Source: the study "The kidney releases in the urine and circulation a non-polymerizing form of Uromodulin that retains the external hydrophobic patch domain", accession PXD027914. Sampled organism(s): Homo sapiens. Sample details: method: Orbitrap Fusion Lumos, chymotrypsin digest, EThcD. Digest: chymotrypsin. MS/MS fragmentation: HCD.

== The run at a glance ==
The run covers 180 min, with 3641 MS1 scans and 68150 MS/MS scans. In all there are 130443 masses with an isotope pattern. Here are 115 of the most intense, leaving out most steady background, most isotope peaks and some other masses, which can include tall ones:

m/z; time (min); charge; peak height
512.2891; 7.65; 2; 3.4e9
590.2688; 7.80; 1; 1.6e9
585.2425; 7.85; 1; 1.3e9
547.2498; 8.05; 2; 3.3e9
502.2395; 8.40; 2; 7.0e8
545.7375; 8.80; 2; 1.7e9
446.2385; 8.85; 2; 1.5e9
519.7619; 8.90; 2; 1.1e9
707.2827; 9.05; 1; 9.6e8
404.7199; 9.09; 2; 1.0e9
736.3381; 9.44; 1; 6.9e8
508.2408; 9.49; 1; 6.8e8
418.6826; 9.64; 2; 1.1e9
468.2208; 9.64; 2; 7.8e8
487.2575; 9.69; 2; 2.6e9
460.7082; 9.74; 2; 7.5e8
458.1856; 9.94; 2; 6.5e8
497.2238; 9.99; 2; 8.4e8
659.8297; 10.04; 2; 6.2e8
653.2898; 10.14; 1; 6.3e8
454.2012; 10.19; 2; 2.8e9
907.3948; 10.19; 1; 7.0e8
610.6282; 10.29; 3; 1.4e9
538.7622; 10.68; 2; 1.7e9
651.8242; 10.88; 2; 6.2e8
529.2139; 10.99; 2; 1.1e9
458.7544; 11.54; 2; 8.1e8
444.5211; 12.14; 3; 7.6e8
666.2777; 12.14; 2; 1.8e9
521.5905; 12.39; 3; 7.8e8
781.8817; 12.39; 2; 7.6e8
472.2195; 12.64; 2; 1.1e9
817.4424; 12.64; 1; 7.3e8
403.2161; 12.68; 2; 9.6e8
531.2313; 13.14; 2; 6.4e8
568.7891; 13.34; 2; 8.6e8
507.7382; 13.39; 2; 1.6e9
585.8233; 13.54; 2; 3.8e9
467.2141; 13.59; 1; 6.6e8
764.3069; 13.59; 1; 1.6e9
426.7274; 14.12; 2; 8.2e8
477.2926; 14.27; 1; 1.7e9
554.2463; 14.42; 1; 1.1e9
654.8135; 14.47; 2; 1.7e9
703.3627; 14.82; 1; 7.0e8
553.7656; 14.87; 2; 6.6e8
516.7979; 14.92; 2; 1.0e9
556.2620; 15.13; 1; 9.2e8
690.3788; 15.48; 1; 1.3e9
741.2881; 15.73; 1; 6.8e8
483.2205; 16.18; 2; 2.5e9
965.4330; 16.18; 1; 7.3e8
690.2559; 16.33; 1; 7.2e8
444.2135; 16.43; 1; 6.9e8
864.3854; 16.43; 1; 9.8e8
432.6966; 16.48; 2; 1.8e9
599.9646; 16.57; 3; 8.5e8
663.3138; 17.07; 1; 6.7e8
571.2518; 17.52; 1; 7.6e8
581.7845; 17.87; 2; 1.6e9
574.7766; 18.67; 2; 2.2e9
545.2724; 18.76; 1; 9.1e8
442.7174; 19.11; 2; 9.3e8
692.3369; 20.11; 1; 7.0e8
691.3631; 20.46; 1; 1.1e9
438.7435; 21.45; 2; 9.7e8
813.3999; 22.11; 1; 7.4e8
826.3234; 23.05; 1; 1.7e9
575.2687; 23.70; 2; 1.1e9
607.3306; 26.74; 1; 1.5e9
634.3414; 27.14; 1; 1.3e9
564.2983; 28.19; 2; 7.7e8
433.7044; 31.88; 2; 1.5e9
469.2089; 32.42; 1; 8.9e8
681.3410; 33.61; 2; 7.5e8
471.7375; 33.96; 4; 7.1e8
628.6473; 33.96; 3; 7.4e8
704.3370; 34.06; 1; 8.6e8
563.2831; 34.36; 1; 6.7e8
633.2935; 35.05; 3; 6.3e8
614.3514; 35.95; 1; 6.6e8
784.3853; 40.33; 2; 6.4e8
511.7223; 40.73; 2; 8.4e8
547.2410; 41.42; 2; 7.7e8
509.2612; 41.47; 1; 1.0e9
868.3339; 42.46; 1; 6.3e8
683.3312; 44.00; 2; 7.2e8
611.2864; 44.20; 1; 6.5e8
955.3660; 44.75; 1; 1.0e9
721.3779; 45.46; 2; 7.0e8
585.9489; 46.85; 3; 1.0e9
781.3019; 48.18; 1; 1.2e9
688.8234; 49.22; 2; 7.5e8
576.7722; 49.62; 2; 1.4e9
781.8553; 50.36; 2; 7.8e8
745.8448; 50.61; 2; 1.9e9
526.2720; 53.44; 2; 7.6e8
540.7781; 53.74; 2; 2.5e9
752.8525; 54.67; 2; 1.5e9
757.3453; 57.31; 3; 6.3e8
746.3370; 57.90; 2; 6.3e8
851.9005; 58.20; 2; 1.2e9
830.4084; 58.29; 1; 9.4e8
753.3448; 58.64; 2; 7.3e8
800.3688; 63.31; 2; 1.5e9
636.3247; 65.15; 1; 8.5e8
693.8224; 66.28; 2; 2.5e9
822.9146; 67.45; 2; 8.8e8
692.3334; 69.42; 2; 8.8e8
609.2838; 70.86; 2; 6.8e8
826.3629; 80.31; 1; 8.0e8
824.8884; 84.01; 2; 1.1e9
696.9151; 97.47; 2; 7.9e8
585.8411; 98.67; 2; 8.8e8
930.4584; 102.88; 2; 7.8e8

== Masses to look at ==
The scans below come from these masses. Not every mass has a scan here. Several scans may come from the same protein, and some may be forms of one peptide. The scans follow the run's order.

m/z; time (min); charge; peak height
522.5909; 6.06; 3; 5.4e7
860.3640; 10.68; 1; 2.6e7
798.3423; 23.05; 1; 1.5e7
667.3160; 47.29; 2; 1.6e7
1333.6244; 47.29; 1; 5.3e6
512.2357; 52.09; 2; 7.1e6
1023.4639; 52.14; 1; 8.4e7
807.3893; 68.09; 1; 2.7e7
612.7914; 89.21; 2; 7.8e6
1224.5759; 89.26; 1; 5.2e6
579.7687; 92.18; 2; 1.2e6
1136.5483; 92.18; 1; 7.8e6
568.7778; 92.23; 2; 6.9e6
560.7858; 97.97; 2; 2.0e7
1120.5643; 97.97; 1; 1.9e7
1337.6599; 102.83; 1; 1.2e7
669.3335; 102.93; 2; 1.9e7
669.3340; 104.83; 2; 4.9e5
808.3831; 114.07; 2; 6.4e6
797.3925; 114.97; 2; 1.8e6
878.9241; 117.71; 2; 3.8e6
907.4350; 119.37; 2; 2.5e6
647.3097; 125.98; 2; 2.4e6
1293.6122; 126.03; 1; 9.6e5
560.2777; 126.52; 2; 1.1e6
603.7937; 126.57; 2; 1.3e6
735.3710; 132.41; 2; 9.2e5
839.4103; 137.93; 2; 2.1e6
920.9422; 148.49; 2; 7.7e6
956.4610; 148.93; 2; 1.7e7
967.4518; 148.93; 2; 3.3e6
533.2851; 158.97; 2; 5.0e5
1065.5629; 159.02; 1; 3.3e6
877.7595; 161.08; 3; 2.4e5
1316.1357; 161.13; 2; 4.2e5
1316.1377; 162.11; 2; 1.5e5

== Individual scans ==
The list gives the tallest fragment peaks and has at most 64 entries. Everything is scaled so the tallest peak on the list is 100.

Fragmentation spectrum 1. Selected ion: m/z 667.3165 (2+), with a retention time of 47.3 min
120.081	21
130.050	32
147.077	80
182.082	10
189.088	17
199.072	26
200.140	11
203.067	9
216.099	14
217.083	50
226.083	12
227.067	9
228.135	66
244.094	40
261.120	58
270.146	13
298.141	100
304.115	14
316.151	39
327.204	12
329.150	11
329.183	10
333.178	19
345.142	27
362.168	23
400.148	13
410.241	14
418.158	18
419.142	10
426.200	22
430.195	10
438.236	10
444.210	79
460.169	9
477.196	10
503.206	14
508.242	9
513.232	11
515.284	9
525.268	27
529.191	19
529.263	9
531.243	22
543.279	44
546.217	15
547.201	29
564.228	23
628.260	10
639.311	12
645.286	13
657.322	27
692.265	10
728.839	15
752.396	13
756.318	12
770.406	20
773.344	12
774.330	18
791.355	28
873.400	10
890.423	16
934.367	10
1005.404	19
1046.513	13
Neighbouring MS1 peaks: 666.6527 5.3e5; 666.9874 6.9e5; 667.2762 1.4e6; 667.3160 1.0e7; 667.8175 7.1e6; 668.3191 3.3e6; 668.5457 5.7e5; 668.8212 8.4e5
Interpreted peaks:
* 147.077 = y1
* 261.120 = y2
* 362.168 = y3
* 477.196 = y4
* 564.228 = y5
* 791.355 = y8
* 890.423 = y9
* 217.083 = b2
* 316.151 = b3
* 444.210 = b4
* 543.279 = b5
* 657.322 = b7
* 770.406 = b8
* 130.050 = y1-NH3
* 244.094 = y2-NH3
* 345.142 = y3-NH3
* 460.169 = y4-NH3
* 546.217 = y5-H2O
* 547.201 = y5-NH3
* 773.344 = y8-H2O
* 774.330 = y8-NH3
* 873.400 = y9-NH3
* 199.072 = b2-H2O
* 298.141 = b3-H2O
* 426.200 = b4-H2O
* 525.268 = b5-H2O
* 639.311 = b7-H2O
* 752.396 = b8-H2O
* 189.088 = a2
* 515.284 = a5
* 200.140 = internal VQ-CO
* 203.067 = internal SD
* 216.099 = internal TN
* 228.135 = internal VQ
* 304.115 = internal SDT
* 327.204 = internal VQV
* 329.183 = internal TVQ
* 418.158 = internal SDTN
What it could be: {"DTVQVGGISDTNQ": 0.99}

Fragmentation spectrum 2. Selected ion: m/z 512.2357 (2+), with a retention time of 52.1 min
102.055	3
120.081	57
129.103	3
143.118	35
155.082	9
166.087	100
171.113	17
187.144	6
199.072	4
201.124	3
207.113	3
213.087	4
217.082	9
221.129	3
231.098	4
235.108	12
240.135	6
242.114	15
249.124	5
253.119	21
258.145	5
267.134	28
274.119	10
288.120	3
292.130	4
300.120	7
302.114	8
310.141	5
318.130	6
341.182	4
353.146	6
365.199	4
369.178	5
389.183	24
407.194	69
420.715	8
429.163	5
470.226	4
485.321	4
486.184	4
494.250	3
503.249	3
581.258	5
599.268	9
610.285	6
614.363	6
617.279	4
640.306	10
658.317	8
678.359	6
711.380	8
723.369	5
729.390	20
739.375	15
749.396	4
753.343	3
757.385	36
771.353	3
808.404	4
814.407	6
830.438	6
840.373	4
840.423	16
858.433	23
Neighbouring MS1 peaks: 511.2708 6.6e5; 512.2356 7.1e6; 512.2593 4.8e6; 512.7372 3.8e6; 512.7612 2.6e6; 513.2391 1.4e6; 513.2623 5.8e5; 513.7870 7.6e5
Interpreted peaks:
* 166.087 = y1
* 253.119 = y2
* 310.141 = y3
* 407.194 = y4
* 171.113 = b2
* 258.145 = b3
* 617.279 = b6
* 771.353 = b8
* 235.108 = y2-H2O
* 292.130 = y3-H2O
* 389.183 = y4-H2O
* 240.135 = b3-H2O
* 369.178 = b4-H2O
* 470.226 = b5-H2O
* 599.268 = b6-H2O
* 753.343 = b8-H2O
* 840.373 = b9-H2O
* 143.118 = a2
* 155.082 = internal PG
* 199.072 = internal SE-H2O
* 201.124 = internal LS
* 213.087 = internal ET-H2O
* 217.082 = internal SE
* 231.098 = internal ET
* 242.114 = internal PGS
* 300.120 = internal SET-H2O
* 318.130 = internal SET
* 102.055 = imm E
* 120.081 = imm F
What it could be: {"GLSETEPGSF": 0.99}

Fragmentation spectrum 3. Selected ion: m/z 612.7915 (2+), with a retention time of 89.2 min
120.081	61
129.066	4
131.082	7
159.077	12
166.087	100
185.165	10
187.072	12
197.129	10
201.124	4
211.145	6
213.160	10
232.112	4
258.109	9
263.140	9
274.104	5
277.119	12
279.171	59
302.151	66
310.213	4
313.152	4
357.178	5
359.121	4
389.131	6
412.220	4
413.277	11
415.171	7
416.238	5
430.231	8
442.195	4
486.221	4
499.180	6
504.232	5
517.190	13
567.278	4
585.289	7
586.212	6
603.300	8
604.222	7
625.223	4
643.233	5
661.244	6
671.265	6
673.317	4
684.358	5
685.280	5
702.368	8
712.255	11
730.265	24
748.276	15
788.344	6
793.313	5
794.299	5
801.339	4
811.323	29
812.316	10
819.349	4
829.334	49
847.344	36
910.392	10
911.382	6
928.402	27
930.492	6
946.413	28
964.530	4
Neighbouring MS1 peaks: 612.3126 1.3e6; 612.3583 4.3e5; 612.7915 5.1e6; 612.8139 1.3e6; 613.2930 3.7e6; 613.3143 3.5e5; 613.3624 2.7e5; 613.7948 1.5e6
Interpreted peaks:
* 166.087 = y1
* 279.171 = y2
* 159.077 = b2
* 274.104 = b3
* 389.131 = b4
* 517.190 = b5
* 604.222 = b6
* 661.244 = b7
* 748.276 = b8
* 847.344 = b9
* 946.413 = b10
* 499.180 = b5-H2O
* 586.212 = b6-H2O
* 643.233 = b7-H2O
* 730.265 = b8-H2O
* 829.334 = b9-H2O
* 928.402 = b10-H2O
* 131.082 = a2
* 819.349 = a9
* 185.165 = internal VI-CO
* 187.072 = internal AD
* 213.160 = internal VI
* 359.121 = internal DDQ
* 120.081 = imm F
What it could be: {"SADDQSGSVVIF": 0.99}

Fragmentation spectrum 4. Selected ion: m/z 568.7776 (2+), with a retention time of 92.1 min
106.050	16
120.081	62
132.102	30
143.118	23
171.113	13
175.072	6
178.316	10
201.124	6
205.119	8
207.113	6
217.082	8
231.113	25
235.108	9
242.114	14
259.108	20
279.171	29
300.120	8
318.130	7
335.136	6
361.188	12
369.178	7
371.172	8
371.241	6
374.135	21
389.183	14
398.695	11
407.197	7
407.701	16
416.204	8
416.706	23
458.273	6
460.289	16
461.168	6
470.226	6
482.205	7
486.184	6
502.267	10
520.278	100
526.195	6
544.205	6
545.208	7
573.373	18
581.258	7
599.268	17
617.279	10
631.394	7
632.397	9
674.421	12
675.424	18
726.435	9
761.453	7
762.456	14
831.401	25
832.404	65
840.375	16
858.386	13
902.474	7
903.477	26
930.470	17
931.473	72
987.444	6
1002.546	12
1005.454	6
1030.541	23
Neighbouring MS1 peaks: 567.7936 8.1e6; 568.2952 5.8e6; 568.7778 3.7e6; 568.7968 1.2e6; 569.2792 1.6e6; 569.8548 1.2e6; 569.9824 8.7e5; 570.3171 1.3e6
Compared with scan 2, the neutral mass is about 113.08 Da heavier. Recurring here: scan 2's b2 and b6. Shifted by that mass: that scan's y1 to 279.171 (y2 here), y4 to 520.278 (y5 here).
Interpreted peaks:
* 132.102 = y1
* 279.171 = y2
* 520.278 = y5
* 171.113 = b2
* 617.279 = b6
* 858.386 = b9
* 1005.454 = b10
* 502.267 = y5-H2O
* 369.178 = b4-H2O
* 470.226 = b5-H2O
* 599.268 = b6-H2O
* 840.375 = b9-H2O
* 987.444 = b10-H2O
* 143.118 = a2
* 242.114 = internal PGS
* 300.120 = internal SET-H2O
* 318.130 = internal SET
* 389.183 = internal PGSF
* 120.081 = imm F
What it could be: {"GLSETEPGSFL": 0.90}

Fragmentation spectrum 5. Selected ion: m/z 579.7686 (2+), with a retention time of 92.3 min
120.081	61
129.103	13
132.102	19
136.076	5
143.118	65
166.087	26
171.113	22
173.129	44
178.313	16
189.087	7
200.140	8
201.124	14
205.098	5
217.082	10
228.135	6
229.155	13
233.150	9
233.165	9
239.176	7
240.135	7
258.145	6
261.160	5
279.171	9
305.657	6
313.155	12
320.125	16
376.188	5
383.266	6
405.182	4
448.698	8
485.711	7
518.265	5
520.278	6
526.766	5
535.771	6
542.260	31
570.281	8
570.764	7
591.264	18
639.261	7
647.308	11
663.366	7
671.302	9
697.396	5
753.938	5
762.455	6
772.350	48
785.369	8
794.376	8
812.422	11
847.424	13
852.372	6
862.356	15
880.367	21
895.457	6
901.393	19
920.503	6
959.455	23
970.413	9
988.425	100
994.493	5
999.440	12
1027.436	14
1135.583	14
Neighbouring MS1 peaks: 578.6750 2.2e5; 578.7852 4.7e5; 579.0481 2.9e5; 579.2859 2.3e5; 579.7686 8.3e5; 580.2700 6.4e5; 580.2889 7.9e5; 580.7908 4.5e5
Relative to scan 4, this peptide measures about 21.98 Da heavier. Shared peaks include scan 4's b2, y1, y2 and y5. Shifted by that mass: scan 4's b6 to 639.261, b9 to 880.367, b10 to 1027.436.
Interpreted peaks:
* 132.102 = y1
* 279.171 = y2
* 520.278 = y5
* 671.302 = y6
* 772.350 = y7
* 901.393 = y8
* 988.425 = y9
* 171.113 = b2
* 258.145 = b3
* 639.261 = b6
* 880.367 = b9
* 1027.436 = b10
* 261.160 = y2-H2O
* 970.413 = y9-H2O
* 240.135 = b3-H2O
* 862.356 = b9-H2O
* 143.118 = a2
* 852.372 = a9
* 999.440 = a10
* 570.764 = prec-H2O(2+)
* 173.129 = internal LS-CO
* 189.087 = internal SE-CO
* 201.124 = internal LS
* 217.082 = internal SE
* 120.081 = imm F
What it could be: {"GLSETEPGSFL and a sodium ion in place of a proton (+21.982 Da), position not fixed by the fragments": 0.90}

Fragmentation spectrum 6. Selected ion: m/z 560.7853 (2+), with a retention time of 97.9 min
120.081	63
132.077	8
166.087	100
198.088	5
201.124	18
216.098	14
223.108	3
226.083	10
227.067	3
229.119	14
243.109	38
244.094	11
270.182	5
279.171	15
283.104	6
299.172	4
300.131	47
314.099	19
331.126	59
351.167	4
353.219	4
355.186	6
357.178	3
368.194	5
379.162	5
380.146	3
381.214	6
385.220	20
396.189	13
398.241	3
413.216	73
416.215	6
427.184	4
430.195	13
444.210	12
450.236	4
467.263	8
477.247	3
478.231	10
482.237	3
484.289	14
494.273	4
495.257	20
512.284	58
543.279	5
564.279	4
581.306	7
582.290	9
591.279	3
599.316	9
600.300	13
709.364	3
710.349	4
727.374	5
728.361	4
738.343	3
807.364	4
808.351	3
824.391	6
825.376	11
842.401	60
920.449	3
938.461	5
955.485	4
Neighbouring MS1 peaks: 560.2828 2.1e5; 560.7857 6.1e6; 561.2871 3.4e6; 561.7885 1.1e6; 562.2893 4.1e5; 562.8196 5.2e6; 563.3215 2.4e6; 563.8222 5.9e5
Interpreted peaks:
* 166.087 = y1
* 279.171 = y2
* 243.109 = b2
* 300.131 = b3
* 413.216 = b4
* 512.284 = b5
* 599.316 = b6
* 727.374 = b7
* 842.401 = b8
* 955.485 = b9
* 591.279 = y5-H2O
* 226.083 = b2-NH3
* 283.104 = b3-NH3
* 396.189 = b4-NH3
* 494.273 = b5-H2O
* 495.257 = b5-NH3
* 581.306 = b6-H2O
* 582.290 = b6-NH3
* 709.364 = b7-H2O
* 710.349 = b7-NH3
* 824.391 = b8-H2O
* 825.376 = b8-NH3
* 938.461 = b9-NH3
* 385.220 = a4
* 484.289 = a5
* 198.088 = internal SQ-H2O
* 201.124 = internal DL-CO
* 216.098 = internal SQ
* 229.119 = internal DL
* 244.094 = internal QD
* 270.182 = internal GLV
* 299.172 = internal QGL
* 331.126 = internal SQD
* 357.178 = internal QDL
* 398.241 = internal QGLV
* 430.195 = internal VSQD
* 444.210 = internal SQDL
* 120.081 = imm F
What it could be: {"NQGLVSQDLF": 0.99}

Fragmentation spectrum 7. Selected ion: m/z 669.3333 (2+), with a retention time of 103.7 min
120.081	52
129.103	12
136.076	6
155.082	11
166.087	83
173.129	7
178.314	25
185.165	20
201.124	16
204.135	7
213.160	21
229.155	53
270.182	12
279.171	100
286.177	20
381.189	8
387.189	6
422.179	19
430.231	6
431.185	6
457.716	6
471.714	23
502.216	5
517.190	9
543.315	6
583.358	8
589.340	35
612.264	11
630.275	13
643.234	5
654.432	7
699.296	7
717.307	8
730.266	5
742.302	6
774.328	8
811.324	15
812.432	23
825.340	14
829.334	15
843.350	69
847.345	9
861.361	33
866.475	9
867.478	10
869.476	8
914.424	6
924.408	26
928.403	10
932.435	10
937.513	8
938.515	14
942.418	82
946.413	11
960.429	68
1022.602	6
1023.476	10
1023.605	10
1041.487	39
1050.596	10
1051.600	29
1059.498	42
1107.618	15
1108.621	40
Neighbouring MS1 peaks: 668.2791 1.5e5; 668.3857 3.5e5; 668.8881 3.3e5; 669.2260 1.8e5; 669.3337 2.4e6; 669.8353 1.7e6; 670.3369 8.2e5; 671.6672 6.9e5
Against scan 3, the neutral mass is about 113.08 Da heavier. Shared peaks include scan 3's y1 and y2. Moved by the same mass: scan 3's b3 to 387.189 (b4 here), b4 to 502.216 (b5 here), b5 to 630.275 (b6 here), b6 to 717.307 (b7 here), b7 to 774.328 (b8 here).
Interpreted peaks:
* 166.087 = y1
* 279.171 = y2
* 201.124 = b2
* 387.189 = b4
* 502.216 = b5
* 630.275 = b6
* 717.307 = b7
* 774.328 = b8
* 861.361 = b9
* 960.429 = b10
* 1059.498 = b11
* 612.264 = b6-H2O
* 699.296 = b7-H2O
* 843.350 = b9-H2O
* 942.418 = b10-H2O
* 1041.487 = b11-H2O
* 173.129 = a2
* 932.435 = a10
* 185.165 = internal VI-CO
* 213.160 = internal VI
* 286.177 = internal SVV
* 120.081 = imm F
What it could be: {"LSADDQSGSVVIF": 0.99}

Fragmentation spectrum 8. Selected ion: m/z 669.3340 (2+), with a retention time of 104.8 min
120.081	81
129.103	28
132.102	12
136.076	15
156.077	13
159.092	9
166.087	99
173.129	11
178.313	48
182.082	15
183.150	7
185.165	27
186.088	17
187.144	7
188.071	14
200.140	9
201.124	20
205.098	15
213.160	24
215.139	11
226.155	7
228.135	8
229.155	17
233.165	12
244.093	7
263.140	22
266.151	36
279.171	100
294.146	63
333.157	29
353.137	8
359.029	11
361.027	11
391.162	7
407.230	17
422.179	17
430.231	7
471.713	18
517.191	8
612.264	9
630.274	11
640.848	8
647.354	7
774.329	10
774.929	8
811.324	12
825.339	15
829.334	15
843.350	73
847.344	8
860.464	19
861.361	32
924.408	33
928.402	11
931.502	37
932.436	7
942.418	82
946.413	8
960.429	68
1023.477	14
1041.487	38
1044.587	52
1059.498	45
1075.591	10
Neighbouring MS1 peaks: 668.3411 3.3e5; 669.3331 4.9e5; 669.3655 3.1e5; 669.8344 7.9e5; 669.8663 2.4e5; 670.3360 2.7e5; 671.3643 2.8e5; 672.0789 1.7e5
Same precursor as scan 7. Shared peaks include that scan's b2, b6, b8, b9, b10, b11, y1 and y2.
Interpreted peaks:
* 166.087 = y1
* 279.171 = y2
* 201.124 = b2
* 630.274 = b6
* 774.329 = b8
* 861.361 = b9
* 960.429 = b10
* 1059.498 = b11
* 612.264 = b6-H2O
* 843.350 = b9-H2O
* 942.418 = b10-H2O
* 1041.487 = b11-H2O
* 173.129 = a2
* 932.436 = a10
* 185.165 = internal VI-CO
* 213.160 = internal VI
* 244.093 = internal DQ
* 120.081 = imm F
What it could be: {"LSADDQSGSVVIF": 0.99}

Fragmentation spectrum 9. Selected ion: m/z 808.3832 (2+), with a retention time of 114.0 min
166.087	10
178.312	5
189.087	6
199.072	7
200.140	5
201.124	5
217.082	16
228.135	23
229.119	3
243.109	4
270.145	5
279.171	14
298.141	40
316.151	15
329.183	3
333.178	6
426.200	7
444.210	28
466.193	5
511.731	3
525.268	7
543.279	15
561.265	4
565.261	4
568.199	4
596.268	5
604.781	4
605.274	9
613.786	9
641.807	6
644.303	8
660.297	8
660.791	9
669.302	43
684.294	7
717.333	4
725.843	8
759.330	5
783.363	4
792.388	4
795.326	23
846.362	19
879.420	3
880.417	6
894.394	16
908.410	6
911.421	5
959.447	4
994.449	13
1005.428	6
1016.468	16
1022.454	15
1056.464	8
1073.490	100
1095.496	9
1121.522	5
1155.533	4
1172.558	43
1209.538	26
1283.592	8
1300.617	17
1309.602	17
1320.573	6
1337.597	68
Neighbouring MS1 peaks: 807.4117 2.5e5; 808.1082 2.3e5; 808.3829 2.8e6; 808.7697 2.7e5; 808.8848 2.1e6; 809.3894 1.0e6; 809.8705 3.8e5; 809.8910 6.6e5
Relative to scan 1, the neutral mass is about 282.13 Da heavier. Recurring here: scan 1's b2, b3, b4 and b5. Shifted by that mass: that scan's y4 to 759.330 (y6 here), y5 to 846.362 (y7 here), y8 to 1073.490 (y10 here), y9 to 1172.558 (y11 here).
Interpreted peaks:
* 166.087 = y1
* 279.171 = y2
* 759.330 = y6
* 846.362 = y7
* 959.447 = y8
* 1016.468 = y9
* 1073.490 = y10
* 1172.558 = y11
* 1300.617 = y12
* 217.082 = b2
* 316.151 = b3
* 444.210 = b4
* 543.279 = b5
* 994.449 = b10
* 1095.496 = b11
* 1209.538 = b12
* 1337.597 = b13
* 1056.464 = y10-NH3
* 1155.533 = y11-NH3
* 1283.592 = y12-NH3
* 199.072 = b2-H2O
* 298.141 = b3-H2O
* 426.200 = b4-H2O
* 525.268 = b5-H2O
* 1320.573 = b13-NH3
* 189.087 = a2
* 1309.602 = a13
* 200.140 = internal VQ-CO
* 201.124 = internal TV
* 228.135 = internal VQ
* 243.109 = internal NQ
* 329.183 = internal TVQ
What it could be: {"DTVQVGGISDTNQIF with a sodium ion in place of a proton (+21.982 Da) (unlocalised)": 0.90}

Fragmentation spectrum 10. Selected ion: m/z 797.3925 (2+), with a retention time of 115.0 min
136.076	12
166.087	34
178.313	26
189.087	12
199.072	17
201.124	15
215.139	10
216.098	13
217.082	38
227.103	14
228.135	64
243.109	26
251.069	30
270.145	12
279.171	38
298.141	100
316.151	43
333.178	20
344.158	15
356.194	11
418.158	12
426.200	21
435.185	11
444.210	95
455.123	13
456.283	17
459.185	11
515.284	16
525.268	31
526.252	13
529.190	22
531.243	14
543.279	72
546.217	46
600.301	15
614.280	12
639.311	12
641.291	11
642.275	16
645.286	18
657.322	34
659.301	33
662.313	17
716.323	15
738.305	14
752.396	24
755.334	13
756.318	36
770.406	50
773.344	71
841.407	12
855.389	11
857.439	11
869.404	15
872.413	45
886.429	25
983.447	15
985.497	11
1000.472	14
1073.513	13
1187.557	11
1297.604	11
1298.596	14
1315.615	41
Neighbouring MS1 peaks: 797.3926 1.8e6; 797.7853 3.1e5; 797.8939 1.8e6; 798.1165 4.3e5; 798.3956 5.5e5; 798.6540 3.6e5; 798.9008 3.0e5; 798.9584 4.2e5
Relative to scan 9, this peptide measures about 21.98 Da lighter. Recurring here: scan 9's b2, b3, b4, b5, y1 and y2. Moved by the same mass: that scan's b11 to 1073.513, b12 to 1187.557, b13 to 1315.615.
Interpreted peaks:
* 166.087 = y1
* 279.171 = y2
* 217.082 = b2
* 316.151 = b3
* 444.210 = b4
* 543.279 = b5
* 600.301 = b6
* 657.322 = b7
* 770.406 = b8
* 857.439 = b9
* 1073.513 = b11
* 1187.557 = b12
* 1315.615 = b13
* 199.072 = b2-H2O
* 298.141 = b3-H2O
* 426.200 = b4-H2O
* 525.268 = b5-H2O
* 526.252 = b5-NH3
* 639.311 = b7-H2O
* 752.396 = b8-H2O
* 1297.604 = b13-H2O
* 1298.596 = b13-NH3
* 189.087 = a2
* 515.284 = a5
* 201.124 = internal TV
* 216.098 = internal TN
* 228.135 = internal VQ
* 243.109 = internal NQ
* 344.158 = internal TNQ
* 356.194 = internal NQI
* 418.158 = internal SDTN
* 459.185 = internal DTNQ
What it could be: {"DTVQVGGISDTNQIF": 0.99}

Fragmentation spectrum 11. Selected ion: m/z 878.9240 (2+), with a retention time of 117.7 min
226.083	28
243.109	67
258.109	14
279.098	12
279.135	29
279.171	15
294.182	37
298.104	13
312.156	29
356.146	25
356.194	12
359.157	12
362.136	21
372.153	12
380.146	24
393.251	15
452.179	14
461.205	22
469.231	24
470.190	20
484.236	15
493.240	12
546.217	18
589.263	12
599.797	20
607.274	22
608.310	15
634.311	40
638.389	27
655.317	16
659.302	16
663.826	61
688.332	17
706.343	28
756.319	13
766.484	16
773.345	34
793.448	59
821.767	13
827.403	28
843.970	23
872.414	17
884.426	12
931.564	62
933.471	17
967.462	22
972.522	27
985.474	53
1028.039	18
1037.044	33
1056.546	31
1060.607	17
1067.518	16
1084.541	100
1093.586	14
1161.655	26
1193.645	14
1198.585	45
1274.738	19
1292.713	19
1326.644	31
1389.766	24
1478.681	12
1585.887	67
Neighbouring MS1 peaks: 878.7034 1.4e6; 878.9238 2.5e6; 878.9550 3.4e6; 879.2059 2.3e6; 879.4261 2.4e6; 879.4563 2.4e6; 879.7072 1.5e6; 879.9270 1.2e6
Compared with scan 10, the neutral mass is about 163.06 Da heavier. Recurring here: that scan's y2. Shifted by that mass: scan 10's b2 to 380.146 (b3 here), b4 to 607.274 (b5 here), b5 to 706.343 (b6 here), b8 to 933.471 (b9 here), b13 to 1478.681 (b14 here).
Interpreted peaks:
* 279.171 = y2
* 279.098 = b2
* 380.146 = b3
* 607.274 = b5
* 706.343 = b6
* 933.471 = b9
* 1478.681 = b14
* 362.136 = b3-H2O
* 461.205 = b4-H2O
* 589.263 = b5-H2O
* 688.332 = b6-H2O
What it could be: {"YDTVQVGGISDTNQIF": 0.90}

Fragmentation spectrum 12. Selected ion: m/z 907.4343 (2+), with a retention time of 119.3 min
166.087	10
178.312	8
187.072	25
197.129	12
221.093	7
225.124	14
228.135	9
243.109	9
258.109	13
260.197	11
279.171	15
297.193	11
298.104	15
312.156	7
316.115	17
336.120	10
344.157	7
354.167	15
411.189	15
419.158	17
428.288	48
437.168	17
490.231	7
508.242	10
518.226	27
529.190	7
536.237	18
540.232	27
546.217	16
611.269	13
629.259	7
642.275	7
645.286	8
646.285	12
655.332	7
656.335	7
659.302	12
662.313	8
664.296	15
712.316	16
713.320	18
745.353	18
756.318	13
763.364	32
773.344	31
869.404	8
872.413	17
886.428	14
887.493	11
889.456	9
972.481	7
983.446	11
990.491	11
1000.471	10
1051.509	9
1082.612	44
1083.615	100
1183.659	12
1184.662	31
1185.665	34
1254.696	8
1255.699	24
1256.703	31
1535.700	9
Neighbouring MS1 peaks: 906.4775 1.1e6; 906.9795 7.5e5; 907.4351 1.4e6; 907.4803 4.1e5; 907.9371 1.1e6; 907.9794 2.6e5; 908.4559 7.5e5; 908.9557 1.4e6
Compared with scan 11, this peptide measures about 57.02 Da heavier. The peaks in common include that scan's y2. Moved by the same mass: scan 11's b2 to 336.120 (b3 here), b3 to 437.168 (b4 here), b5 to 664.296 (b6 here), b6 to 763.364 (b7 here), b9 to 990.491 (b10 here).
Interpreted peaks:
* 166.087 = y1
* 279.171 = y2
* 1051.509 = y10
* 221.093 = b2
* 336.120 = b3
* 437.168 = b4
* 536.237 = b5
* 664.296 = b6
* 763.364 = b7
* 990.491 = b10
* 1535.700 = b15
* 419.158 = b4-H2O
* 518.226 = b5-H2O
* 646.285 = b6-H2O
* 745.353 = b7-H2O
* 972.481 = b10-H2O
* 508.242 = a5
* 228.135 = internal GGI
* 344.157 = internal TNQ
What it could be: {"GYDTVQVGGISDTNQIF": 0.99}

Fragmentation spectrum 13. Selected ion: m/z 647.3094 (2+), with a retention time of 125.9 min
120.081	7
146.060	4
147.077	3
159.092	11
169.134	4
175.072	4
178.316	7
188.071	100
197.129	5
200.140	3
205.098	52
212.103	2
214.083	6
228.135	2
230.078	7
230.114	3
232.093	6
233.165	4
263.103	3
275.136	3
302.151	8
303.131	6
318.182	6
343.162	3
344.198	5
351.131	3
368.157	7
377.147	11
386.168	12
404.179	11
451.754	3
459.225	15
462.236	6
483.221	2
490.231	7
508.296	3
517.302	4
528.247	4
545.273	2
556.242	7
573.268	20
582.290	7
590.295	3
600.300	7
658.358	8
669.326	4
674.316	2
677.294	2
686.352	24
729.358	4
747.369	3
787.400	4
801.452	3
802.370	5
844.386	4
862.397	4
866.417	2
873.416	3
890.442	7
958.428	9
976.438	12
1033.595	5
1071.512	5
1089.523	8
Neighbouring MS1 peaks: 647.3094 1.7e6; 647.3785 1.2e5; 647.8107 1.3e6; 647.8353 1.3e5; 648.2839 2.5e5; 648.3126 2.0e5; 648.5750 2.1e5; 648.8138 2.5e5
Interpreted peaks:
* 205.098 = y1
* 318.182 = y2
* 890.442 = y7
* 175.072 = b2
* 232.093 = b3
* 303.131 = b4
* 404.179 = b5
* 600.300 = b7
* 747.369 = b8
* 862.397 = b9
* 976.438 = b10
* 1089.523 = b11
* 677.294 = y5-NH3
* 873.416 = y7-NH3
* 214.083 = b3-H2O
* 386.168 = b5-H2O
* 483.221 = b6-H2O
* 582.290 = b7-H2O
* 729.358 = b8-H2O
* 844.386 = b9-H2O
* 958.428 = b10-H2O
* 1071.512 = b11-H2O
* 147.077 = a2
* 275.136 = a4
* 212.103 = internal GAT-H2O
* 230.114 = internal GAT
* 343.162 = internal DNI
* 344.198 = internal PVF
* 377.147 = internal FDN
* 459.225 = internal PVFD
* 490.231 = internal FDNI
* 573.268 = internal PVFDN
* 686.352 = internal PVFDNI
* 120.081 = imm F
* 159.092 = imm W
What it could be: {"SSGATPVFDNIW": 0.99}

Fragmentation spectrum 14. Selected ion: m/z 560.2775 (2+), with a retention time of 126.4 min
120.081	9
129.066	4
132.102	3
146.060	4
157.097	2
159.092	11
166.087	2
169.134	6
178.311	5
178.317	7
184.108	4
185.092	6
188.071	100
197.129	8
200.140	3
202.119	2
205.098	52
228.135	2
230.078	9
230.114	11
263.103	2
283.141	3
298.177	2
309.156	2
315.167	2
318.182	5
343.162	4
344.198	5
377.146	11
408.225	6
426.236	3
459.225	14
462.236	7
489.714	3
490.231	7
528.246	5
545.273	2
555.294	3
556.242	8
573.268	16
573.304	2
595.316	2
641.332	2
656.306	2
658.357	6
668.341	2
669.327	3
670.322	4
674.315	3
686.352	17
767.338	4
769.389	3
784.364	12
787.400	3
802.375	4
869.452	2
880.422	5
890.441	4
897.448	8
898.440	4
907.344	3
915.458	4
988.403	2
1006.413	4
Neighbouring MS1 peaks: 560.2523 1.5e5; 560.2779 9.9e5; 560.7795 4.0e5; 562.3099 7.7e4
Compared with scan 13, the neutral mass is about 174.06 Da lighter. Recurring here: scan 13's y1, y2 and y7. Moved by the same mass: scan 13's b4 to 129.066 (b2 here), b5 to 230.114 (b3 here), b7 to 426.236 (b5 here), b8 to 573.304 (b6 here), b10 to 802.375 (b8 here).
Interpreted peaks:
* 205.098 = y1
* 318.182 = y2
* 890.441 = y7
* 129.066 = b2
* 230.114 = b3
* 426.236 = b5
* 573.304 = b6
* 802.375 = b8
* 915.458 = b9
* 309.156 = b4-H2O
* 408.225 = b5-H2O
* 555.294 = b6-H2O
* 670.322 = b7-H2O
* 784.364 = b8-H2O
* 897.448 = b9-H2O
* 898.440 = b9-NH3
* 202.119 = a3
* 298.177 = internal TPV
* 343.162 = internal DNI
* 344.198 = internal PVF
* 377.146 = internal FDN
* 459.225 = internal PVFD
* 490.231 = internal FDNI
* 573.268 = internal PVFDN
* 686.352 = internal PVFDNI
* 120.081 = imm F
* 159.092 = imm W
What it could be: {"GATPVFDNIW": 0.80, "GATPVFDNLW": 0.20}
Mass alone cannot separate the I and L versions.

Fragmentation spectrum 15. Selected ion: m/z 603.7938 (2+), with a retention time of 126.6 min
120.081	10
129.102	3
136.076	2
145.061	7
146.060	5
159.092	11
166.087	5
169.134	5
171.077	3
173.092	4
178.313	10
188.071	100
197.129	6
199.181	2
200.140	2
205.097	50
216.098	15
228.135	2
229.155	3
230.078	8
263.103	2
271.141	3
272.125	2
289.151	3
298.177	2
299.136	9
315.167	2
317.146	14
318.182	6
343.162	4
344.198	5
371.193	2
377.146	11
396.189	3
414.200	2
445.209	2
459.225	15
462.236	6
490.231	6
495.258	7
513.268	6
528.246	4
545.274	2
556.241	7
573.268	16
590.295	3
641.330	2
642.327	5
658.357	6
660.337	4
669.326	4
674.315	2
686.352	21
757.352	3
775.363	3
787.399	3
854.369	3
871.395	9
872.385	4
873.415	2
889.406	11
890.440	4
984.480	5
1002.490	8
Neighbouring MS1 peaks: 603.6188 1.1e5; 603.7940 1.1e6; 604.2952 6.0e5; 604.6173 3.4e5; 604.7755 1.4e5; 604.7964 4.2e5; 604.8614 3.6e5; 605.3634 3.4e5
Compared with scan 13, this peptide measures about 87.03 Da lighter. The peaks in common include that scan's y1, y2 and y7. Shifted by that mass: that scan's b3 to 145.061 (b2 here), b4 to 216.098 (b3 here), b5 to 317.146 (b4 here), b7 to 513.268 (b6 here), b8 to 660.337 (b7 here).
Interpreted peaks:
* 205.097 = y1
* 318.182 = y2
* 890.440 = y7
* 145.061 = b2
* 216.098 = b3
* 317.146 = b4
* 414.200 = b5
* 513.268 = b6
* 660.337 = b7
* 775.363 = b8
* 889.406 = b9
* 1002.490 = b10
* 873.415 = y7-NH3
* 299.136 = b4-H2O
* 396.189 = b5-H2O
* 495.258 = b6-H2O
* 642.327 = b7-H2O
* 757.352 = b8-H2O
* 871.395 = b9-H2O
* 872.385 = b9-NH3
* 984.480 = b10-H2O
* 289.151 = a4
* 169.134 = internal PV-CO
* 173.092 = internal AT
* 197.129 = internal PV
* 200.140 = internal NI-CO
* 228.135 = internal NI
* 230.078 = internal DN
* 263.103 = internal FD
* 298.177 = internal TPV
* 343.162 = internal DNI
* 344.198 = internal PVF
* 377.146 = internal FDN
* 459.225 = internal PVFD
* 490.231 = internal FDNI
* 573.268 = internal PVFDN
* 686.352 = internal PVFDNI
* 120.081 = imm F
* 159.092 = imm W
What it could be: {"SGATPVFDNIW": 0.80, "SGATPVFDNLW": 0.20}
Mass alone cannot separate the I and L versions.

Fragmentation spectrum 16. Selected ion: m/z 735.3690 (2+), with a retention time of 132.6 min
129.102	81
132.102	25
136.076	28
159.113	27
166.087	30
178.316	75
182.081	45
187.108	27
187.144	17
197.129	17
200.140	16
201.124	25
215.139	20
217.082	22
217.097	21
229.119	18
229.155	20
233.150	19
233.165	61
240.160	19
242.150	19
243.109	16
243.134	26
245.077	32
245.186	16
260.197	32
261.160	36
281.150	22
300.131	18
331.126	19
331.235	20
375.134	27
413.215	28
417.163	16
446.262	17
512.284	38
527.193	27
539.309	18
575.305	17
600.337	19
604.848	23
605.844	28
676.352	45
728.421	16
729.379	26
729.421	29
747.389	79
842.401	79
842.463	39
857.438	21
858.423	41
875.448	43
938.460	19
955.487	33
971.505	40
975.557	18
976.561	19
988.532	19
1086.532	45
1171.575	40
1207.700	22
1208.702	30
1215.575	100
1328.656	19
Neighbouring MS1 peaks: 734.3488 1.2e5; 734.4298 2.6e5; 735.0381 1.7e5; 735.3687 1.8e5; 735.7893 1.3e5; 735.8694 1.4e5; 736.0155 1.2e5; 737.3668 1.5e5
Relative to scan 6, the neutral mass is about 349.17 Da heavier. The peaks in common include that scan's b2, b3, b4, b5, b8 and b9.
Interpreted peaks:
* 182.081 = y1
* 281.150 = y2
* 243.109 = b2
* 300.131 = b3
* 413.215 = b4
* 512.284 = b5
* 842.401 = b8
* 955.487 = b9
* 938.460 = b9-NH3
* 1171.575 = b11-H2O
* 136.076 = imm Y
What it could be: {"NQGLVSQDLFSVY": 0.99}

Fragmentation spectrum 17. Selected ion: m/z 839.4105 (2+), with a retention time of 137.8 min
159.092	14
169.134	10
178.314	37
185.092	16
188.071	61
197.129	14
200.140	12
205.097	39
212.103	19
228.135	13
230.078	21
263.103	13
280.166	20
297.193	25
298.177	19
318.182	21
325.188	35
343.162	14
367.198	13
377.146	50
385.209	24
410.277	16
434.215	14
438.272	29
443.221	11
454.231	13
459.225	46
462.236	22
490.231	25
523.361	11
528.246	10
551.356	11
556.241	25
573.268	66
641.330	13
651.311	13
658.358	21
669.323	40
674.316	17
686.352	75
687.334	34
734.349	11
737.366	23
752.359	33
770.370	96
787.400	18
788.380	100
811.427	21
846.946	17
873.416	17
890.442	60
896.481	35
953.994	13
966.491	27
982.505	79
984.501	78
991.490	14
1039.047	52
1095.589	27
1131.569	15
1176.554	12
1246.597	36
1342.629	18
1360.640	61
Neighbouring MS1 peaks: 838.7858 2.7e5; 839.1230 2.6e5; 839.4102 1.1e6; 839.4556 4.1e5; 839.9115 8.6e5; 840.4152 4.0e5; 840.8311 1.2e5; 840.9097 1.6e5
Compared with scan 13, the neutral mass is about 384.20 Da heavier. The peaks in common include that scan's y1, y2 and y7. Moved by the same mass: that scan's b4 to 687.334 (b8 here), b5 to 788.380 (b9 here), b7 to 984.501 (b11 here), b8 to 1131.569 (b12 here), b9 to 1246.597 (b13 here).
Interpreted peaks:
* 205.097 = y1
* 318.182 = y2
* 890.442 = y7
* 991.490 = y8
* 185.092 = b2
* 298.177 = b3
* 385.209 = b4
* 687.334 = b8
* 788.380 = b9
* 984.501 = b11
* 1131.569 = b12
* 1246.597 = b13
* 1360.640 = b14
* 873.416 = y7-NH3
* 280.166 = b3-H2O
* 367.198 = b4-H2O
* 454.231 = b5-H2O
* 669.323 = b8-H2O
* 770.370 = b9-H2O
* 966.491 = b11-H2O
* 1342.629 = b14-H2O
* 169.134 = internal PV-CO
* 197.129 = internal PV
* 200.140 = internal NI-CO
* 228.135 = internal NI
* 230.078 = internal DN
* 263.103 = internal FD
* 343.162 = internal DNI
* 377.146 = internal FDN
* 459.225 = internal PVFD
* 490.231 = internal FDNI
* 573.268 = internal PVFDN
* 686.352 = internal PVFDNI
* 159.092 = imm W
What it could be: {"PSISSSGATPVFDNIW": 0.99}

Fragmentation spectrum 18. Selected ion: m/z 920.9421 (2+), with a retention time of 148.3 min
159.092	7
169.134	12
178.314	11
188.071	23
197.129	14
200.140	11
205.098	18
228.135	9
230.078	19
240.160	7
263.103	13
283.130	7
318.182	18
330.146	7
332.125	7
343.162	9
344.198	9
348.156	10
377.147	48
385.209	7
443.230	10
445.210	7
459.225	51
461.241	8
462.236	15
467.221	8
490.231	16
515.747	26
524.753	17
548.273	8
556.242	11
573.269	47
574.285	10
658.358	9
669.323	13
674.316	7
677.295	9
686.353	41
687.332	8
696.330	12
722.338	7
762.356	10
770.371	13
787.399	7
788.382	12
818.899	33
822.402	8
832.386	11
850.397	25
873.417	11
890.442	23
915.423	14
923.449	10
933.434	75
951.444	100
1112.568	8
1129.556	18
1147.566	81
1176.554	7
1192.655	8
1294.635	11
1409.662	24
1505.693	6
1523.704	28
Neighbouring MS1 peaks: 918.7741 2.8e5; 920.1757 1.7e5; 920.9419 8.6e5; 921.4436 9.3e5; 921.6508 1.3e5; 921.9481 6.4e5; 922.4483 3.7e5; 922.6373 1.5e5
Against scan 17, the neutral mass is about 163.06 Da heavier. Recurring here: that scan's y1, y2 and y7. Shifted by that mass: that scan's b2 to 348.156 (b3 here), b3 to 461.241 (b4 here), b4 to 548.273 (b5 here), b8 to 850.397 (b9 here), b9 to 951.444 (b10 here).
Interpreted peaks:
* 205.098 = y1
* 318.182 = y2
* 890.442 = y7
* 348.156 = b3
* 461.241 = b4
* 548.273 = b5
* 722.338 = b7
* 850.397 = b9
* 951.444 = b10
* 1147.566 = b12
* 1294.635 = b13
* 1409.662 = b14
* 1523.704 = b15
* 677.295 = y5-NH3
* 873.417 = y7-NH3
* 330.146 = b3-H2O
* 443.230 = b4-H2O
* 832.386 = b9-H2O
* 933.434 = b10-H2O
* 1129.556 = b12-H2O
* 1505.693 = b15-H2O
* 822.402 = a9
* 923.449 = a10
* 169.134 = internal PV-CO
* 197.129 = internal PV
* 200.140 = internal NI-CO
* 228.135 = internal NI
* 230.078 = internal DN
* 263.103 = internal FD
* 343.162 = internal DNI
* 344.198 = internal PVF
* 377.147 = internal FDN
* 385.209 = internal PSIS
* 459.225 = internal PVFD
* 490.231 = internal FDNI
* 573.269 = internal PVFDN
* 686.353 = internal PVFDNI
* 159.092 = imm W
What it could be: {"YPSISSSGATPVFDNIW": 0.80, "PYSISSSGATPVFDNIW": 0.20}
The peaks leave doubt about the order of one residue pair.

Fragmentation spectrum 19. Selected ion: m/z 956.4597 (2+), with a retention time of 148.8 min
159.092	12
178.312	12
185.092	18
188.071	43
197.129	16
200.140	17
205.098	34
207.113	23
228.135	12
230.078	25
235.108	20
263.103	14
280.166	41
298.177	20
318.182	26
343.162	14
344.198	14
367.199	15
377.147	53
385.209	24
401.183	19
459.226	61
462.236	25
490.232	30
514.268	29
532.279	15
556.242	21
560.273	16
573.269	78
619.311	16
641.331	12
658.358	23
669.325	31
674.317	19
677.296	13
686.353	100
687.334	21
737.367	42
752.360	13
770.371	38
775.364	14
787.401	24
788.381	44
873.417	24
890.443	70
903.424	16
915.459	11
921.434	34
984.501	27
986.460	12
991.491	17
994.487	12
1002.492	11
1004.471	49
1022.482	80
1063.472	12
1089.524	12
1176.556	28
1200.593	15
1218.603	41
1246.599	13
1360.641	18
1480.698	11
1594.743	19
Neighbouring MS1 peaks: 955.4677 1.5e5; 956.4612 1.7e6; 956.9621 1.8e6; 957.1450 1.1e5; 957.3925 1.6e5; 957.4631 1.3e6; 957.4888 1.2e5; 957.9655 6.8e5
Compared with scan 17, this peptide measures about 234.10 Da heavier. The peaks in common include scan 17's y1, y2, y7 and y8. Shifted by that mass: that scan's b3 to 532.279 (b5 here), b4 to 619.311 (b6 here), b8 to 921.434 (b10 here), b9 to 1022.482 (b11 here), b11 to 1218.603 (b13 here).
Interpreted peaks:
* 205.098 = y1
* 318.182 = y2
* 890.443 = y7
* 991.491 = y8
* 235.108 = b2
* 532.279 = b5
* 619.311 = b6
* 921.434 = b10
* 1022.482 = b11
* 1218.603 = b13
* 1480.698 = b15
* 1594.743 = b16
* 677.296 = y5-NH3
* 873.417 = y7-NH3
* 401.183 = b4-H2O
* 514.268 = b5-H2O
* 775.364 = b8-H2O
* 903.424 = b10-H2O
* 1004.471 = b11-H2O
* 1200.593 = b13-H2O
* 207.113 = a2
* 994.487 = a11
* 280.166 = internal PSI-H2O
* 298.177 = internal PSI
* 343.162 = internal DNI
* 344.198 = internal PVF
* 377.147 = internal FDN
* 385.209 = internal PSIS
* 459.226 = internal PVFD
* 490.232 = internal FDNI
* 573.269 = internal PVFDN
* 686.353 = internal PVFDNI
* 159.092 = imm W
What it could be: {"AYPSISSSGATPVFDNIW": 0.99}

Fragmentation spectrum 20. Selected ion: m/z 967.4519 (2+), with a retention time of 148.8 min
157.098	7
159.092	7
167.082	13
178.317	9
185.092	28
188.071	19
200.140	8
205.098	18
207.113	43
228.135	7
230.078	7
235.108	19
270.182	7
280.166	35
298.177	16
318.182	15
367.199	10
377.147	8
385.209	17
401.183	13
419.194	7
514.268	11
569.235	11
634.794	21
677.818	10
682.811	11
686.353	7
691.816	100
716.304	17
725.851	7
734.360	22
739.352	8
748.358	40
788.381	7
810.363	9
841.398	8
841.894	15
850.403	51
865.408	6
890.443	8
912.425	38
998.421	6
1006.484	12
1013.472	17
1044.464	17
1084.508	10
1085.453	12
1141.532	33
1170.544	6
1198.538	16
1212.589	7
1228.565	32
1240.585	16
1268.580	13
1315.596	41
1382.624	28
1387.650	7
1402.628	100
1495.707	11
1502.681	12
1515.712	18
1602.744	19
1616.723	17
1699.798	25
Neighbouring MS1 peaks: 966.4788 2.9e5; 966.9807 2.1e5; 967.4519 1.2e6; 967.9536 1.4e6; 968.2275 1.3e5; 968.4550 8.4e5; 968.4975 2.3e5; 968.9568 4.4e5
Relative to scan 19, the neutral mass is about 21.98 Da heavier. Recurring here: scan 19's b2, y1 and y2. Moved by the same mass: that scan's b15 to 1502.681, b16 to 1616.723, y7 to 912.425, y8 to 1013.472.
Interpreted peaks:
* 205.098 = y1
* 318.182 = y2
* 569.235 = y4
* 716.304 = y5
* 912.425 = y7
* 1013.472 = y8
* 1084.508 = y9
* 1141.532 = y10
* 1228.565 = y11
* 1315.596 = y12
* 1402.628 = y13
* 1515.712 = y14
* 1602.744 = y15
* 1699.798 = y16
* 235.108 = b2
* 419.194 = b4
* 850.403 = b9
* 1502.681 = b15
* 1616.723 = b16
* 401.183 = b4-H2O
* 514.268 = b5-H2O
* 207.113 = a2
* 157.098 = internal PS-CO
* 167.082 = internal PS-H2O
* 185.092 = internal PS
* 200.140 = internal NI-CO
* 228.135 = internal NI
* 280.166 = internal PSI-H2O
* 298.177 = internal PSI
* 385.209 = internal PSIS
* 159.092 = imm W
What it could be: {"AYPSISSSGATPVFDNIW, carrying a sodium ion in place of a proton (+21.982 Da) at an undetermined site": 0.90}

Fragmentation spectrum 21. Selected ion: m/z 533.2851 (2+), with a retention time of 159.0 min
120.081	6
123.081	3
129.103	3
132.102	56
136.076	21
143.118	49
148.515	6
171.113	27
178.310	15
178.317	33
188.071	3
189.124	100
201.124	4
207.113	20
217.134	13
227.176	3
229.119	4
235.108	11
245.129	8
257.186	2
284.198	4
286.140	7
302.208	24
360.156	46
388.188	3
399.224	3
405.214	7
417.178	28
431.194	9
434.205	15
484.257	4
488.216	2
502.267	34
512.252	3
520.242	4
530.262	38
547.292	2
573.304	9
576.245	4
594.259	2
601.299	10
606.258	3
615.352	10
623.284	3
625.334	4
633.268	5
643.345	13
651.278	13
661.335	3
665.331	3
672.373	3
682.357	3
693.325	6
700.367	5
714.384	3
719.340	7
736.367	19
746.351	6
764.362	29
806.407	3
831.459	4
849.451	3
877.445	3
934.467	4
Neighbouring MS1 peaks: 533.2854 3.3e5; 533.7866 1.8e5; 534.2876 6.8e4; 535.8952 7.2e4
Interpreted peaks:
* 132.102 = y1
* 189.124 = y2
* 302.208 = y3
* 831.459 = y8
* 235.108 = b2
* 594.259 = b5
* 651.278 = b6
* 764.362 = b7
* 877.445 = b8
* 934.467 = b9
* 171.113 = y2-H2O
* 284.198 = y3-H2O
* 576.245 = b5-H2O
* 633.268 = b6-H2O
* 746.351 = b7-H2O
* 207.113 = a2
* 623.284 = a6
* 736.367 = a7
* 849.451 = a8
* 286.140 = internal DGI
* 360.156 = internal PFD
* 399.224 = internal DGIL
* 417.178 = internal PFDG
* 431.194 = internal APFD
* 530.262 = internal PFDGI
* 643.345 = internal PFDGIL
* 120.081 = imm F
* 136.076 = imm Y
What it could be: {"YAPFDGILGL": 0.99}

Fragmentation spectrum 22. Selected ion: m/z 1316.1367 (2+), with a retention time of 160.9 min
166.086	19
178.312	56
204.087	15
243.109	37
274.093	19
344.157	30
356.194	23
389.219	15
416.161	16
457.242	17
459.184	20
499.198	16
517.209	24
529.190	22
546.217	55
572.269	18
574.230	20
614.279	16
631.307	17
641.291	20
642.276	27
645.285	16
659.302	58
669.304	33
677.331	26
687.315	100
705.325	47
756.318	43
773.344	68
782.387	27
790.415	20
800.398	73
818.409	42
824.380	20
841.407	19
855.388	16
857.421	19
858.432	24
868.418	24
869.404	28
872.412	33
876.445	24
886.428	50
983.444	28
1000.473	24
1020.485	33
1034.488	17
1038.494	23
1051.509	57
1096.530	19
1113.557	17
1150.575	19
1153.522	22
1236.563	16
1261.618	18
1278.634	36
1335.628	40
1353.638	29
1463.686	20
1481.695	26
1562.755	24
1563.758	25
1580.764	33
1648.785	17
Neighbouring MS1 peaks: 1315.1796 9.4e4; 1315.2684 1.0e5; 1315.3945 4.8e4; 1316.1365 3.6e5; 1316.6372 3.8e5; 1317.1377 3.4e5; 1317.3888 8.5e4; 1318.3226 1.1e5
Against scan 12, this peptide measures about 817.40 Da heavier. Recurring here: that scan's y1 and y10. Moved by the same mass: scan 12's b2 to 1038.494 (b11 here), b3 to 1153.522 (b12 here), b5 to 1353.638 (b14 here), b6 to 1481.695 (b15 here), b7 to 1580.764 (b16 here).
Interpreted peaks:
* 166.086 = y1
* 824.380 = y7
* 1051.509 = y10
* 1150.575 = y11
* 1278.634 = y12
* 705.325 = b8
* 818.409 = b9
* 1038.494 = b11
* 1153.522 = b12
* 1353.638 = b14
* 1481.695 = b15
* 1580.764 = b16
* 389.219 = y3-H2O
* 1034.488 = y10-NH3
* 1261.618 = y12-NH3
* 416.161 = b5-H2O
* 517.209 = b6-H2O
* 574.230 = b7-H2O
* 687.315 = b8-H2O
* 800.398 = b9-H2O
* 857.421 = b10-H2O
* 1020.485 = b11-H2O
* 1236.563 = b13-H2O
* 1335.628 = b14-H2O
* 1463.686 = b15-H2O
* 1562.755 = b16-H2O
* 677.331 = a8
* 790.415 = a9
* 243.109 = internal NQ
* 344.157 = internal TNQ
* 356.194 = internal NQI
* 457.242 = internal TNQI
* 459.184 = internal DTNQ
* 1563.758 = b16-H2O 13C
What it could be: {"GTGSMTGILGYDTVQVGGISDTNQIF": 0.90}

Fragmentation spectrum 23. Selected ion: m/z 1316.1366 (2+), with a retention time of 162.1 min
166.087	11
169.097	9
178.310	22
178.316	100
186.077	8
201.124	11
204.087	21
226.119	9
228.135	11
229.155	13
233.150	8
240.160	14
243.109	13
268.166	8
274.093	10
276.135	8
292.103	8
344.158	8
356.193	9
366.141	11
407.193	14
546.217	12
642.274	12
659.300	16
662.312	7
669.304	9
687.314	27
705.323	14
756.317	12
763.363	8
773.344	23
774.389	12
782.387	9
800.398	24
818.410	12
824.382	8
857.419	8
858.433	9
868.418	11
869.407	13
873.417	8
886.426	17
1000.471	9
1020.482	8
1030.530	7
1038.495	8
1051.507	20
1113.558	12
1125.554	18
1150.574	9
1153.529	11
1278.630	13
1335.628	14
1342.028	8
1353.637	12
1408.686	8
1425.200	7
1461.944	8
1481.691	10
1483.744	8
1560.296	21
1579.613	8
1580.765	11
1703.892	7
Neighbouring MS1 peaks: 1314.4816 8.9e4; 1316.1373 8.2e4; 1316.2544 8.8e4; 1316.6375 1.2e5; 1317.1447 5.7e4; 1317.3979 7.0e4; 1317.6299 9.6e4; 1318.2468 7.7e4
The same precursor as scan 22. Shared peaks include that scan's b14, b15, b16, y1, y7, y10, y11 and y12.
Interpreted peaks:
* 166.087 = y1
* 824.382 = y7
* 1051.507 = y10
* 1150.574 = y11
* 1278.630 = y12
* 705.323 = b8
* 818.410 = b9
* 1038.495 = b11
* 1153.529 = b12
* 1353.637 = b14
* 1481.691 = b15
* 1580.765 = b16
* 687.314 = b8-H2O
* 800.398 = b9-H2O
* 857.419 = b10-H2O
* 1020.482 = b11-H2O
* 1335.628 = b14-H2O
* 228.135 = internal GGI
* 344.158 = internal TNQ
* 356.193 = internal NQI
What it could be: {"GTGSMTGILGYDTVQVGGISDTNQIF": 0.90}

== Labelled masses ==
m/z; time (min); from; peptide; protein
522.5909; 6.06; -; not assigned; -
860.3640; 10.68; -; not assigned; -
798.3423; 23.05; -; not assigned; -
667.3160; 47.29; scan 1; DTVQVGGISDTNQ; PGA4 (or a close relative)
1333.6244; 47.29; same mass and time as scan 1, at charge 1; DTVQVGGISDTNQ; PGA4 (or a close relative)
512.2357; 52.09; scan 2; GLSETEPGSF; PGA4 (or a close relative)
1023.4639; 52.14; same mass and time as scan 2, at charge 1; GLSETEPGSF; PGA4 (or a close relative)
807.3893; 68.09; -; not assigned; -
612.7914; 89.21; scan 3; SADDQSGSVVIF; PGA4 (or a close relative)
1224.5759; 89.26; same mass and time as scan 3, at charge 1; SADDQSGSVVIF; PGA4 (or a close relative)
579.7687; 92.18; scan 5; GLSETEPGSFL + a sodium ion in place of a proton (+21.982 Da) (site open); PGA4 (or a close relative)
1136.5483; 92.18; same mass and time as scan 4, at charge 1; GLSETEPGSFL; PGA4 (or a close relative)
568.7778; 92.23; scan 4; GLSETEPGSFL; PGA4 (or a close relative)
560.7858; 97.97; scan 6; NQGLVSQDLF; PGA4 (or a close relative)
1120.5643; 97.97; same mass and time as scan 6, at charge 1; NQGLVSQDLF; PGA4 (or a close relative)
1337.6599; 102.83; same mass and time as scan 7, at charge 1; LSADDQSGSVVIF; PGA4 (or a close relative)
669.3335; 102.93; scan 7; LSADDQSGSVVIF; PGA4 (or a close relative)
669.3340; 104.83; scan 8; LSADDQSGSVVIF; PGA4 (or a close relative)
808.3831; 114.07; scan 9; DTVQVGGISDTNQIF and a sodium ion in place of a proton (+21.982 Da), position not fixed by the fragments; PGA4 (or a close relative)
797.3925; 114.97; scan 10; DTVQVGGISDTNQIF; PGA4 (or a close relative)
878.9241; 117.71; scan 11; YDTVQVGGISDTNQIF; PGA4 (or a close relative)
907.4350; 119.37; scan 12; GYDTVQVGGISDTNQIF; PGA4 (or a close relative)
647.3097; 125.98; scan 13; SSGATPVFDNIW; PGA4 (or a close relative)
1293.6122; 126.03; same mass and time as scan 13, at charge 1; SSGATPVFDNIW; PGA4 (or a close relative)
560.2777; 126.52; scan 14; GATPVFDNIW (I or L uncertain); PGA4 (or a close relative)
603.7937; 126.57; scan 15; SGATPVFDNIW (I or L uncertain); PGA4 (or a close relative)
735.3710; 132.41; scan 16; NQGLVSQDLFSVY; PGA4 (or a close relative)
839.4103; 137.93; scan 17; PSISSSGATPVFDNIW; PGA4 (or a close relative)
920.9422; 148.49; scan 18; YPSISSSGATPVFDNIW (uncertain); PGA4 (or a close relative), if the peptide is right
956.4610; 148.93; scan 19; AYPSISSSGATPVFDNIW; PGA4 (or a close relative)
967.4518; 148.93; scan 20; AYPSISSSGATPVFDNIW, carrying a sodium ion in place of a proton (+21.982 Da) at an undetermined site; PGA4 (or a close relative)
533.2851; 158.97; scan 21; YAPFDGILGL; PGA4 (or a close relative)
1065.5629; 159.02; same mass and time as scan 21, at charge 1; YAPFDGILGL; PGA4 (or a close relative)
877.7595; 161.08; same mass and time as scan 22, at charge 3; GTGSMTGILGYDTVQVGGISDTNQIF; PGA4 (or a close relative)
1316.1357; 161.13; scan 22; GTGSMTGILGYDTVQVGGISDTNQIF; PGA4 (or a close relative)
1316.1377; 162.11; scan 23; GTGSMTGILGYDTVQVGGISDTNQIF; PGA4 (or a close relative)

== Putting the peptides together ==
- Scans 1, 2, 3, 4, 5, 6, 7, 8, 9, 10, 11, 12, 13, 14, 15, 16, 17, 19, 20, 21, 22 and 23: 17 peptides of Pepsin A-4 (PGA4, P0DJD7). These scans cover residues 138-174 and 176-229 of its 388 residues. Each could also come from a close relative. Scan 18 may belong here too.